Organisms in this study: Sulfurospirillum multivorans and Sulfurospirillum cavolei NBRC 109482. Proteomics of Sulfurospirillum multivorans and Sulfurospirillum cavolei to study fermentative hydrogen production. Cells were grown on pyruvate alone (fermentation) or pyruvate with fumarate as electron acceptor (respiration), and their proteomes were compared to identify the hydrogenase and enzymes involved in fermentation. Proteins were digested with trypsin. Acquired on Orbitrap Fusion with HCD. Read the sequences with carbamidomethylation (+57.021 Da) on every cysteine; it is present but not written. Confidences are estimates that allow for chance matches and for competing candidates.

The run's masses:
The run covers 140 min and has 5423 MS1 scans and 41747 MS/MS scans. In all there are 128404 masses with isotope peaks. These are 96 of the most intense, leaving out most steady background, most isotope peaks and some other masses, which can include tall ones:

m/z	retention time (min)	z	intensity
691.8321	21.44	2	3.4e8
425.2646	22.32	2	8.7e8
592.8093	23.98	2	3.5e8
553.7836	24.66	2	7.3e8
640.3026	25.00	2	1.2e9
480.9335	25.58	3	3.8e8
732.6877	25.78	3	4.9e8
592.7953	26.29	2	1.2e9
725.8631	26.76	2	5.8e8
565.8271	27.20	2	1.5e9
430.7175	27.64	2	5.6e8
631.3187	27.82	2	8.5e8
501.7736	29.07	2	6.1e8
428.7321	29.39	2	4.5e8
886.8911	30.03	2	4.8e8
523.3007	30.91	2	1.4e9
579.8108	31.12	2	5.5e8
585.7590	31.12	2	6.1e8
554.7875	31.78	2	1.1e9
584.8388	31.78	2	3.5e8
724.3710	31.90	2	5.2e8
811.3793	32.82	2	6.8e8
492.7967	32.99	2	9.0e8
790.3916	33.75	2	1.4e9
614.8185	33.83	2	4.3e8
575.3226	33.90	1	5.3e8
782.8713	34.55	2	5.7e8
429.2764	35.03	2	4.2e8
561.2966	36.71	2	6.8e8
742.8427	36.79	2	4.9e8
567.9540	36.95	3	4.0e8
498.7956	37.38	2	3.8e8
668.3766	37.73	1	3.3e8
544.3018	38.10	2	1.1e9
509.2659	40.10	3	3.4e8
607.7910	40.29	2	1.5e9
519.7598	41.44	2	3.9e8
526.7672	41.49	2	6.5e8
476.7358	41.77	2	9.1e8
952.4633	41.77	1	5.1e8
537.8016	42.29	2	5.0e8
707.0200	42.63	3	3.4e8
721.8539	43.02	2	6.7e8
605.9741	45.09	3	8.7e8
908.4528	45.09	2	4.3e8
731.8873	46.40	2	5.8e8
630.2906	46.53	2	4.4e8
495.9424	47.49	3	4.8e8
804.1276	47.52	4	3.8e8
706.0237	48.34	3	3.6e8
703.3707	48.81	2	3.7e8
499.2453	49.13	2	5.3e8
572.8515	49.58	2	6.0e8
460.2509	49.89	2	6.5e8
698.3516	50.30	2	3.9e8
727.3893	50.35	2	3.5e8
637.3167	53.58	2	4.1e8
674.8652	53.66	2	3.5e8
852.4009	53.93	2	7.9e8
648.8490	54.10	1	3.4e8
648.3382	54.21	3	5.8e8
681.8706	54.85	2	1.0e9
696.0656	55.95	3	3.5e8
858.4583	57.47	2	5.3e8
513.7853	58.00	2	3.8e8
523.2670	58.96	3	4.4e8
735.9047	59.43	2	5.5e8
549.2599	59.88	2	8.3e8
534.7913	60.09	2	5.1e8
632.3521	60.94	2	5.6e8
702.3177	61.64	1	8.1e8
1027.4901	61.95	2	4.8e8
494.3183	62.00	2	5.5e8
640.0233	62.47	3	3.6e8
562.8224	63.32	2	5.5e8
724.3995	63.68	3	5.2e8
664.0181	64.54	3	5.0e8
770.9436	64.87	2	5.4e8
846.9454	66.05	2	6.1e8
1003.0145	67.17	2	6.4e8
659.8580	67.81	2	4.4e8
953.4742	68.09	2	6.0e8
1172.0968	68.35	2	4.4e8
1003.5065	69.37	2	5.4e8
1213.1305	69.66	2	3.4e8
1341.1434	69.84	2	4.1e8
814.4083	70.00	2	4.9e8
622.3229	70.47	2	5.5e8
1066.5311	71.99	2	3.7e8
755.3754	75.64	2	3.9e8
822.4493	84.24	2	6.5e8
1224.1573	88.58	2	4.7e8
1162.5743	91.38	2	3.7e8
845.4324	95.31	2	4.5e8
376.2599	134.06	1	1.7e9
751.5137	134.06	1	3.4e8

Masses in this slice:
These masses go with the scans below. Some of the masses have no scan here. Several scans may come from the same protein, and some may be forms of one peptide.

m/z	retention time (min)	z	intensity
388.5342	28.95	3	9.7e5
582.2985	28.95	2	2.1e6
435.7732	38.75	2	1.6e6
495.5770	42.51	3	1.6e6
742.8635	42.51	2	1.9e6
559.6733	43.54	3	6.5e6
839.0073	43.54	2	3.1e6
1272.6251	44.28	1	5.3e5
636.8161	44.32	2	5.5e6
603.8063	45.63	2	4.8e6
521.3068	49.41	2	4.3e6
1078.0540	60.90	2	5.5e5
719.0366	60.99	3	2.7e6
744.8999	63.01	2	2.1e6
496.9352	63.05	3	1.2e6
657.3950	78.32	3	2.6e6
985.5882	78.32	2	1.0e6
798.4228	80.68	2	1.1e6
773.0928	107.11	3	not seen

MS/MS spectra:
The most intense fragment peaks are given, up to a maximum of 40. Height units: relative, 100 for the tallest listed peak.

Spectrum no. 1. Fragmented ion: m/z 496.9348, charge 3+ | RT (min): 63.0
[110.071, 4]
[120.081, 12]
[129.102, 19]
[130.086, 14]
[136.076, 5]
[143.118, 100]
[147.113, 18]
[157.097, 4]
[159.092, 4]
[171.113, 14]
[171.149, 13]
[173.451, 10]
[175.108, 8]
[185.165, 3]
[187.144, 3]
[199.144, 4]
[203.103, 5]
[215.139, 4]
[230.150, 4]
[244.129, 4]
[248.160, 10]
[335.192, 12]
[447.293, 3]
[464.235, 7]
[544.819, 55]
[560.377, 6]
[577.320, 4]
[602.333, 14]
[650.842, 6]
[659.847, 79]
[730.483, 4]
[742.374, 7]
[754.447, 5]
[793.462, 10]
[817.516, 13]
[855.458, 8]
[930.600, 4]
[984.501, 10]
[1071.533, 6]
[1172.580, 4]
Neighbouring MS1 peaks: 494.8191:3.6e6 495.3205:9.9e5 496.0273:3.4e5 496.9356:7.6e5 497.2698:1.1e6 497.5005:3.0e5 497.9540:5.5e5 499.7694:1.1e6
Fragment matches: y1-H2O at 129.10, y1-NH3 at 130.09, a2 at 143.12, y1 at 147.11, b2 at 171.11, y2-H2O at 230.15, y2 at 248.16, y3 at 335.19, y4 at 464.24, y9 2+ at 544.82, y5 at 577.32, y10 2+ at 602.33, y11-H2O 2+ at 650.84, y11 2+ at 659.85
Sequence: GIDDIRELIESTK
Est. probability: 99%
Protein: DNA polymerase III subunit gamma/tau (dnaX, A0AA86DXB9)

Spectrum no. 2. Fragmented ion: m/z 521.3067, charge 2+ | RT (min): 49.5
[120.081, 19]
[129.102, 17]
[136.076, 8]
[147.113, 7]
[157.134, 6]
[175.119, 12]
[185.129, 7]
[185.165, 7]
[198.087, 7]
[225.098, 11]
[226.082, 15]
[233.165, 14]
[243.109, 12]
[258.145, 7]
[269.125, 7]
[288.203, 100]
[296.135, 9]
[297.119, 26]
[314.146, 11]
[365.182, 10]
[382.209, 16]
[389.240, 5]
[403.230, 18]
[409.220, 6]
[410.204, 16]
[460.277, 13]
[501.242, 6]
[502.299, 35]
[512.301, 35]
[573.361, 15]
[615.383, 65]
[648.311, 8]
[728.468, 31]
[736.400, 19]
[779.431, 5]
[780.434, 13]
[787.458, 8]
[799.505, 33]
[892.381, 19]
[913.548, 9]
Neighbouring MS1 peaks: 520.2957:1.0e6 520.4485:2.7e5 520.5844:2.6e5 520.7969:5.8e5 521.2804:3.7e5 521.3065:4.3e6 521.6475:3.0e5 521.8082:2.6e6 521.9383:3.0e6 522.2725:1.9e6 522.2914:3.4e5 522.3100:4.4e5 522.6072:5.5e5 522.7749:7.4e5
Fragment matches: internal AL-CO at 157.13, y1 at 175.12, internal AL at 185.13, b2-H2O at 225.10, b2-NH3 at 226.08, b2 at 243.11, y2 at 288.20, b3-H2O at 296.14, b3-NH3 at 297.12, b3 at 314.15, y3 at 403.23, b4-H2O at 409.22, b4-NH3 at 410.20, y4 at 502.30, prec-H2O 2+ at 512.30, y5 at 615.38, y6 at 728.47, b7-H2O at 736.40, y7 at 799.51, y8 at 913.55
Sequence: QNALLVDLR
Est. probability: 99%
Protein: Uncharacterized protein (SMUL_2579, A0AA86AMZ6)
Probably mixed in: QRESFEDVIALEK, 3+, precursor 521.94. Ions: y1 at 147.11, y3 at 389.24, y4 at 460.28, b4 at 501.24, y5 at 573.36, b5 at 648.31, y7 at 787.46, b7 at 892.38

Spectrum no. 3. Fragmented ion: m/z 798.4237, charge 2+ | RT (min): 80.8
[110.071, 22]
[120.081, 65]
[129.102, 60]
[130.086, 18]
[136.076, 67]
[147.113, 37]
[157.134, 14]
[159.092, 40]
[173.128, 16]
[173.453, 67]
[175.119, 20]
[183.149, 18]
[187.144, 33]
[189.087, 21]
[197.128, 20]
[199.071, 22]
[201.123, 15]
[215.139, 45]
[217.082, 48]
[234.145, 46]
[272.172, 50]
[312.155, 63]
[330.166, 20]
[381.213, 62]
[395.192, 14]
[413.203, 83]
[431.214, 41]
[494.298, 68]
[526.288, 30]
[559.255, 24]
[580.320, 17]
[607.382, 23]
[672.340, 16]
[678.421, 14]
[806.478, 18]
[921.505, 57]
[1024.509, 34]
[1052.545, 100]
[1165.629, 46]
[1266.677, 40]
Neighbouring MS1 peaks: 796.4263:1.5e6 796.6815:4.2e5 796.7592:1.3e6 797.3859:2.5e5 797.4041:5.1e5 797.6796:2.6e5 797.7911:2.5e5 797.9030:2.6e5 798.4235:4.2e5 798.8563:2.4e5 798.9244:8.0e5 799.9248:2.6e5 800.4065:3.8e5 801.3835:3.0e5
Fragment matches: immonium F at 120.08, y1-H2O at 129.10, y1-NH3 at 130.09, y1 at 147.11, internal TL-CO at 187.14, a2 at 189.09, internal TL-H2O at 197.13, b2-H2O at 199.07, internal TL at 215.14, b2 at 217.08, y2 at 234.15, b3-H2O at 312.16, b3 at 330.17, y3 at 381.21, b4-H2O at 413.20, b4 at 431.21, y4 at 494.30, b5-H2O at 526.29, y5 at 607.38, y6 at 678.42, y7 at 806.48, y8 at 921.51, y9 at 1052.55, y10 at 1165.63, y11 at 1266.68
Sequence: DTLTLMDQAIIFSK
Est. probability: 99%
Protein: DNA polymerase III subunit gamma/tau (dnaX, A0AA86DXB9)

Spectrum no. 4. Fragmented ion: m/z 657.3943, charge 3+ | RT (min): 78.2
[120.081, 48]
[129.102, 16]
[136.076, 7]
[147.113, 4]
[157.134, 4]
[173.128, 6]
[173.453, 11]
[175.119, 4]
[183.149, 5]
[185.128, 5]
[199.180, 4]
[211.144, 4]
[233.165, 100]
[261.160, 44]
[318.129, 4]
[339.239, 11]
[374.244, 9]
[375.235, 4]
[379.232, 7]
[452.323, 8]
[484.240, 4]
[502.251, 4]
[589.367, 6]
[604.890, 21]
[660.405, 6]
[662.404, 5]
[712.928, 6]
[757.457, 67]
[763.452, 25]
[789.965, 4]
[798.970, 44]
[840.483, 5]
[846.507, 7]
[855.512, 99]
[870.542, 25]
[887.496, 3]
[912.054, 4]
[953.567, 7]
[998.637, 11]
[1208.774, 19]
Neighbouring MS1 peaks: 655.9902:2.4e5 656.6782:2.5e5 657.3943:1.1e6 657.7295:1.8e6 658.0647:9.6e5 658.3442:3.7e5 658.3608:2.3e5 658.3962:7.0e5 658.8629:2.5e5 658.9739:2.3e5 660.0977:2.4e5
Fragment matches: immonium F at 120.08, internal LA-CO at 157.13, y1 at 175.12, internal PL-CO at 183.15, internal LA at 185.13, internal PL at 211.14, a2 at 233.17, b2 at 261.16, internal TTD at 318.13, internal PLK at 339.24, b3 at 374.24, y3 at 375.24, y7 2+ at 379.23, internal PLKL at 452.32, y5 at 589.37, y11 2+ at 604.89, y6 at 660.41, y12 2+ at 662.40, y13 2+ at 712.93, y7 at 757.46, y14 2+ at 763.45, b15-NH3 2+ at 789.97, y15 2+ at 798.97, b16-NH3 2+ at 846.51, y16 2+ at 855.51, y8 at 870.54, y17 2+ at 912.05, y9 at 998.64, y11 at 1208.77
Sequence: FILATTDPLKLPATILSR
Est. probability: 99%
Protein: DNA polymerase III subunit gamma/tau (dnaX, A0AA86DXB9)

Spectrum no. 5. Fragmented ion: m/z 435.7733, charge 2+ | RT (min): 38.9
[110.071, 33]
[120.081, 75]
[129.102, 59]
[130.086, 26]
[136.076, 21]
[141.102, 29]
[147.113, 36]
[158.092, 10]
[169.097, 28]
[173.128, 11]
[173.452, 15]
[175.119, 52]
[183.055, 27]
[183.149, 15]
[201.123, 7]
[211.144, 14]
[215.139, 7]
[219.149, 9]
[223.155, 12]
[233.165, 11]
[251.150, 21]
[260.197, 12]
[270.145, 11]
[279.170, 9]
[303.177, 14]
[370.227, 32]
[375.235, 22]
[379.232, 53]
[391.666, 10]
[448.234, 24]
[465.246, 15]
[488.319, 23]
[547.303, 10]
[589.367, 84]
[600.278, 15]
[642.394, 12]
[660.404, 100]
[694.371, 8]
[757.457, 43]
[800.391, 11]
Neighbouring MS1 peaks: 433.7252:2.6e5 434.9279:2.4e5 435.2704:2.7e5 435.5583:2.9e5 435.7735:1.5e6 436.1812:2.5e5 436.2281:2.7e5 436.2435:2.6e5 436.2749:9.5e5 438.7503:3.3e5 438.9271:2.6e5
Against scan 4, this peptide measures about 1099.63 Da lighter. Recurring here: scan 4's y1, y3, y5, y6, y7 and y7 2+.
Fragment matches: internal PA-CO at 141.10, y1-NH3 at 158.09, internal PA at 169.10, internal LS-CO at 173.13, y1 at 175.12, a2 at 183.15, internal LS at 201.12, b2 at 211.14, internal TI at 215.14, internal PAT at 270.15, y7-H2O 2+ at 370.23, y3 at 375.24, y7 2+ at 379.23, y4 at 488.32, y5 at 589.37, y6-H2O at 642.39, y6 at 660.40, y7 at 757.46
Sequence: LPATILSR
Est. probability: 99%
Protein: DNA polymerase III subunit gamma/tau (dnaX, A0AA86DXB9)

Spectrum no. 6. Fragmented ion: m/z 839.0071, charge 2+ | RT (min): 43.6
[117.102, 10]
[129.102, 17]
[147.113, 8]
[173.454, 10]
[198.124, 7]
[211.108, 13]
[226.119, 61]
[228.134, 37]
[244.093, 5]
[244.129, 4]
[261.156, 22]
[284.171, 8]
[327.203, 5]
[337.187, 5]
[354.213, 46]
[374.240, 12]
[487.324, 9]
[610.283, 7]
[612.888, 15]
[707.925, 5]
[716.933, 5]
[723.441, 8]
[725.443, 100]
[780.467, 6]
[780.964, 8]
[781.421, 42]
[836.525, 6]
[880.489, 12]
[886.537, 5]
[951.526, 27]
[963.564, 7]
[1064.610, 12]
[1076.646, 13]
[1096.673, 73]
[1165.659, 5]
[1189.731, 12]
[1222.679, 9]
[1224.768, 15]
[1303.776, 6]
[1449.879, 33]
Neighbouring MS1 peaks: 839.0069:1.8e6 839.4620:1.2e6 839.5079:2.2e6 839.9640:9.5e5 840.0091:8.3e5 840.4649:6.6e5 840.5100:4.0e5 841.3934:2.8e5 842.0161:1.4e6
Fragment matches: y1-H2O at 129.10, y1 at 147.11, internal QP-CO at 198.12, b2-NH3 at 211.11, internal QP at 226.12, b2 at 228.13, y2-NH3 at 244.13, y2 at 261.16, internal PQK at 354.21, y3 at 374.24, y4 at 487.32, y11 2+ at 612.89, y13-NH3 2+ at 716.93, y13 2+ at 725.44, y14-H2O 2+ at 780.47, y14-NH3 2+ at 780.96, y8 at 886.54, y10 at 1096.67, y11 at 1224.77, b12 at 1303.78, y13 at 1449.88
Sequence: VQPQKPINATLLINK
Est. probability: 99%
Protein: Uncharacterized protein (SMUL_2579, A0AA86AMZ6)
Probably mixed in: VLNEGTIAVPSDVVHK, 2+, precursor 839.46. Ions: y2 at 284.17, b3 at 327.20, y7 at 781.42, y8 at 880.49, y9 at 951.53, y10 at 1064.61, y11 at 1165.66, y12 at 1222.68

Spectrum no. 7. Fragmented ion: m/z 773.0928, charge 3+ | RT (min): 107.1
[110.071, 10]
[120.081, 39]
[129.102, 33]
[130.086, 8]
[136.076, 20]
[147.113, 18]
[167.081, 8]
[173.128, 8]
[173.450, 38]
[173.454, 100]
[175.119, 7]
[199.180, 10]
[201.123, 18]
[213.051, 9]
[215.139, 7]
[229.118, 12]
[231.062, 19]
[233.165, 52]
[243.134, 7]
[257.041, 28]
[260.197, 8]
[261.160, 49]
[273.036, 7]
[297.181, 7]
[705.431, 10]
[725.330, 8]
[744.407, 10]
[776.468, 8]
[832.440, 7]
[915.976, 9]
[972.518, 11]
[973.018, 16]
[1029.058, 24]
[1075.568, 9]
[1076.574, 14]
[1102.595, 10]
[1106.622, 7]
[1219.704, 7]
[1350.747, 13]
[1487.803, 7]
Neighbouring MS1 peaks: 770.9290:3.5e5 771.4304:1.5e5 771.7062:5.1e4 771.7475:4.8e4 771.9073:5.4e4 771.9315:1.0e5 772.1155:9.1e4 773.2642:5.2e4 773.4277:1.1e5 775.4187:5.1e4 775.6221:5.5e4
Fragment matches: immonium H at 110.07, immonium F at 120.08, y1-H2O at 129.10, y1-NH3 at 130.09, y1 at 147.11, internal ID-CO at 201.12, internal LT at 215.14, internal ID at 229.12, a2 at 233.17, y2 at 260.20, b2 at 261.16, y6 at 705.43, y13 2+ at 744.41, y7 at 776.47, y16 2+ at 915.98, y17 2+ at 972.52, y17 2+ 13C at 973.02, y18 2+ at 1029.06, y19 2+ at 1102.60, y10 at 1106.62, y11 at 1219.70, y12 at 1350.75, y13 at 1487.80
Sequence: IFIIDEVHMLTTQAFNALLK
Est. probability: 99%
Protein: DNA polymerase III subunit gamma/tau (dnaX, A0AA86DXB9)

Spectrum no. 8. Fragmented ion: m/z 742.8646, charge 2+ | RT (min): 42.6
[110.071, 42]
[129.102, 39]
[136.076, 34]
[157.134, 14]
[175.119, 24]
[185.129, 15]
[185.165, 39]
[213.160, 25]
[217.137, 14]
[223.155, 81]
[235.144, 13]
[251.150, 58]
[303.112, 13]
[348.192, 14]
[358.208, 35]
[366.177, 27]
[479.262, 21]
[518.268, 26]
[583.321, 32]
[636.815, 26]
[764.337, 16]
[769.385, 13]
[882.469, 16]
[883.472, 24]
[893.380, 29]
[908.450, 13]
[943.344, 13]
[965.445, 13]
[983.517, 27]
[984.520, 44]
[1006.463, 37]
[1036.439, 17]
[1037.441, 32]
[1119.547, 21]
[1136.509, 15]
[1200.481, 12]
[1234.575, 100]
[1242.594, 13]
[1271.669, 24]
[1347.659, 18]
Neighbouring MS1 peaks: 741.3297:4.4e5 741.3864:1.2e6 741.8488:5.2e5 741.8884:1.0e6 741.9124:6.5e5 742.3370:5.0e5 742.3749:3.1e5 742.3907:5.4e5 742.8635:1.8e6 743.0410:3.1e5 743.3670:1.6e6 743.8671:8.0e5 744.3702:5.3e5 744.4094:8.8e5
Fragment matches: immonium H at 110.07, y1 at 175.12, a2 at 223.16, b2 at 251.15, b3 at 366.18, b4 at 479.26, y5 at 518.27, y7 at 764.34, y8 at 893.38, y9 at 1006.46, y10 at 1119.55, y11 at 1234.58, y12 at 1347.66
Sequence: HIDIIEMDAASNR
Est. probability: 99%
Protein: DNA polymerase III subunit gamma/tau (dnaX, A0AA86DXB9)
Probably mixed in: LVSSITGIEPQPNK, 2+, precursor 741.91. Ions: b2 at 213.16, y3 at 358.21, y5 at 583.32, y8 at 882.47, y9 at 983.52

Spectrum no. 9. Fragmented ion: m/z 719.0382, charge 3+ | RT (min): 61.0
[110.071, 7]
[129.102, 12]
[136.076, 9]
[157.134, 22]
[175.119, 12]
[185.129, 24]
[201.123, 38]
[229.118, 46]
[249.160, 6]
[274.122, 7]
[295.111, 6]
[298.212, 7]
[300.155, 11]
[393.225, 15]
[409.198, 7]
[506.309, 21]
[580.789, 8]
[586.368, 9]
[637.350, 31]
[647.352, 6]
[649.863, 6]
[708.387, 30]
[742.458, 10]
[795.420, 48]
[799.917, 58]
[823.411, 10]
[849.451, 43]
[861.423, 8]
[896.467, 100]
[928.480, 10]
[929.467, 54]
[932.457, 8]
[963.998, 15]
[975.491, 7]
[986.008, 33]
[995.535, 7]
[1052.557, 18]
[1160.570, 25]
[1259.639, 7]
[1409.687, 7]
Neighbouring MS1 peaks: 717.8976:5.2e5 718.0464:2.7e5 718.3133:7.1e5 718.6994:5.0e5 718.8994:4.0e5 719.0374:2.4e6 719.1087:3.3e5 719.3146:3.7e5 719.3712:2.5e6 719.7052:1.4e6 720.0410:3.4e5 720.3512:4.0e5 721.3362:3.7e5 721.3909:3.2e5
Fragment matches: immonium H at 110.07, y1 at 175.12, a2 at 201.12, b2 at 229.12, b3 at 300.16, y3 at 393.23, y4 at 506.31, b11 2+ at 580.79, y5 at 637.35, b6 at 647.35, y6 at 708.39, y7 at 795.42, y15 2+ at 823.41, y8 at 896.47, y17 2+ at 928.48, y18 2+ at 964.00, b9 at 975.49, y9 at 995.54, y10 at 1052.56, b11 at 1160.57, b12 at 1259.64, y13 at 1409.69
Sequence: VEAPLHVNDQGVTSAMLFAR
Est. probability: 99%
Protein: DNA polymerase III subunit gamma/tau (dnaX, A0AA86DXB9)

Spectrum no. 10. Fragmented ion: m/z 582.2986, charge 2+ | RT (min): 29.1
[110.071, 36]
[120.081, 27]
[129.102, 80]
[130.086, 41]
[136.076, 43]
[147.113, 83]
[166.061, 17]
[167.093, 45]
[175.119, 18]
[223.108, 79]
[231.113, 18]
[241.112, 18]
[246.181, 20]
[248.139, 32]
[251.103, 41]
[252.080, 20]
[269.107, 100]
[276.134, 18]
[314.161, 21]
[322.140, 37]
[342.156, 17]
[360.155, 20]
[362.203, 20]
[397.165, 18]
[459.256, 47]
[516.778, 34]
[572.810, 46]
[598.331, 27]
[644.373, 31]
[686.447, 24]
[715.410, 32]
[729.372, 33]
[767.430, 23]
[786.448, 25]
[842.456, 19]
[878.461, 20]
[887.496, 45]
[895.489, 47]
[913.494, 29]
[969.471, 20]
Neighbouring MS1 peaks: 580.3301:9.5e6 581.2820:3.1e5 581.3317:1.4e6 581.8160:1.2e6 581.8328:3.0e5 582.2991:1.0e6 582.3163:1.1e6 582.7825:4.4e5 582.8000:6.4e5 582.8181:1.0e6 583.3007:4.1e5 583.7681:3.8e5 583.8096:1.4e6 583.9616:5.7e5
Fragment matches: immonium H at 110.07, immonium F at 120.08, y1-H2O at 129.10, y1-NH3 at 130.09, y1 at 147.11, a2 at 241.11, y2 at 246.18, b2 at 269.11, internal SSF at 322.14, b3 at 397.17, y9 2+ at 516.78, y7 at 767.43, y8-NH3 at 878.46, y8 at 895.49
Sequence: MHQSSFSIVK
Est. probability: 99%
Protein: Uncharacterized protein (SMUL_2579, A0AA86AMZ6)

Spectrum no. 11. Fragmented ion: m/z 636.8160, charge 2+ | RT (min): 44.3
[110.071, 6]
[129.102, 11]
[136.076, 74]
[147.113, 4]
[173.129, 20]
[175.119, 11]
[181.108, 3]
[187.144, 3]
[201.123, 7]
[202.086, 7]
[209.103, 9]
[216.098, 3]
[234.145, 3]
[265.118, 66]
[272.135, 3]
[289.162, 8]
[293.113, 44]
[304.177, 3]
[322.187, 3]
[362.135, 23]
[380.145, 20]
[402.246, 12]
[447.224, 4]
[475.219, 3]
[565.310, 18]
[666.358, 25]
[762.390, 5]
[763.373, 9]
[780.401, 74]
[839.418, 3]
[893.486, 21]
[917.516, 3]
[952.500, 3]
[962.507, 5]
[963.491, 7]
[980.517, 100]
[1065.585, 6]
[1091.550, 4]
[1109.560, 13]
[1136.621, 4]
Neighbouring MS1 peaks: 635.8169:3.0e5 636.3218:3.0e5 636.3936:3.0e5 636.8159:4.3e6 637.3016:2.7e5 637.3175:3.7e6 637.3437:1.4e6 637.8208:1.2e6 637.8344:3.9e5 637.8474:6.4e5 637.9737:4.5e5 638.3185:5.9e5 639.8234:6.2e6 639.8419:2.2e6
Fragment matches: immonium Y at 136.08, internal SI-CO at 173.13, y1 at 175.12, internal SI at 201.12, internal NT at 216.10, a2 at 265.12, y2-NH3 at 272.14, y2 at 289.16, b2 at 293.11, b3-H2O at 362.14, b3 at 380.15, y3 at 402.25, b4-H2O at 475.22, y4 at 565.31, y5 at 666.36, y6-H2O at 762.39, y6-NH3 at 763.37, y6 at 780.40, y7 at 893.49, y8-H2O at 962.51, y8-NH3 at 963.49, y8 at 980.52, y9-H2O at 1091.55, y9 at 1109.56
Sequence: YESINTYLNR
Est. probability: 99%
Protein: Uncharacterized protein (SMUL_2579, A0AA86AMZ6)

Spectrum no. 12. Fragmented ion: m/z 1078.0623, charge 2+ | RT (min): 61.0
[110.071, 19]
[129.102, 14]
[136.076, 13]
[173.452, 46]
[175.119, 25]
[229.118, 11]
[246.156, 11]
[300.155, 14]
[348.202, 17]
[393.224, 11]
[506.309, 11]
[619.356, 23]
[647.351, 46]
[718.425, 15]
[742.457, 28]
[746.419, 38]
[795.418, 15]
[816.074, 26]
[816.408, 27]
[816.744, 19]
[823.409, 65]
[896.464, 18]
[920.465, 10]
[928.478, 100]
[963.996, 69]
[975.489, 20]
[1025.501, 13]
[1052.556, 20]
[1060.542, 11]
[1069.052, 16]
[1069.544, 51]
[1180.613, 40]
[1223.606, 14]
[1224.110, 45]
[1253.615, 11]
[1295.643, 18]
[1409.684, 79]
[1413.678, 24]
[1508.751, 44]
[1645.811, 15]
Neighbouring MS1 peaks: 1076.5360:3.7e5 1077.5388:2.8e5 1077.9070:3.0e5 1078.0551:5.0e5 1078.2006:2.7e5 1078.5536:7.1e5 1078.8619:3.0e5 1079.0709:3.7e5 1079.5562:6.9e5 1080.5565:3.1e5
The same neutral mass as scan 9, in a different charge state and at about the same time. Recurring here: scan 9's y4, y7, y8, y10, y13, y15 2+, y17 2+ and y18 2+.
Fragment matches: immonium H at 110.07, y1 at 175.12, b2 at 229.12, y2 at 246.16, b3 at 300.16, internal PLH at 348.20, y3 at 393.22, y4 at 506.31, a6 at 619.36, b6 at 647.35, a7 at 718.43, b7 at 746.42, y7 at 795.42, y15 2+ at 823.41, y8 at 896.46, y17 2+ at 928.48, y18 2+ at 964.00, b9 at 975.49, y10 at 1052.56, prec-H2O 2+ at 1069.05, prec-NH3 2+ at 1069.54, y11 at 1180.61, y12 at 1295.64, y13 at 1409.68, y14 at 1508.75, y15 at 1645.81
Sequence: VEAPLHVNDQGVTSAMLFAR
Est. probability: 90%
Protein: DNA polymerase III subunit gamma/tau (dnaX, A0AA86DXB9)

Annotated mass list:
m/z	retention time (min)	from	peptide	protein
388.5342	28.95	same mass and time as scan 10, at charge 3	MHQSSFSIVK	Uncharacterized protein (A0AA86AMZ6)
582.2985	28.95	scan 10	MHQSSFSIVK	Uncharacterized protein (A0AA86AMZ6)
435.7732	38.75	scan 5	LPATILSR	dnaX
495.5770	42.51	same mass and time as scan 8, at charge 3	HIDIIEMDAASNR	dnaX
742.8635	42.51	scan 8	HIDIIEMDAASNR	dnaX
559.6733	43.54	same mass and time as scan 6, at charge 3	VQPQKPINATLLINK	Uncharacterized protein (A0AA86AMZ6)
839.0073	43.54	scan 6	VQPQKPINATLLINK	Uncharacterized protein (A0AA86AMZ6)
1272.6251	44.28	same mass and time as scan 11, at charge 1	YESINTYLNR	Uncharacterized protein (A0AA86AMZ6)
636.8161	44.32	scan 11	YESINTYLNR	Uncharacterized protein (A0AA86AMZ6)
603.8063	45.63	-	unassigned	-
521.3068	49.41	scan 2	QNALLVDLR	Uncharacterized protein (A0AA86AMZ6)
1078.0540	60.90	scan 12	VEAPLHVNDQGVTSAMLFAR	dnaX
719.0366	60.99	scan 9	VEAPLHVNDQGVTSAMLFAR	dnaX
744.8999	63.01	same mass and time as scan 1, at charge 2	GIDDIRELIESTK	dnaX
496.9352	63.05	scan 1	GIDDIRELIESTK	dnaX
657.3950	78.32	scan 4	FILATTDPLKLPATILSR	dnaX
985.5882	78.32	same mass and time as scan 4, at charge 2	FILATTDPLKLPATILSR	dnaX
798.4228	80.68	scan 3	DTLTLMDQAIIFSK	dnaX
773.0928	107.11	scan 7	IFIIDEVHMLTTQAFNALLK	dnaX

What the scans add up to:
- Scans 1, 3, 4, 5, 7, 8, 9 and 12: 7 peptides of DNA polymerase III subunit gamma/tau (dnaX, A0AA86DXB9). These scans cover residues 87-112, 122-141, 152-169, 216-229 and 377-396 of its 555 residues.
- Scans 2, 6, 10 and 11: 4 peptides of Uncharacterized protein (SMUL_2579, A0AA86AMZ6). These scans cover residues 5-14, 26-35, 256-270 and 360-368 of its 375 residues.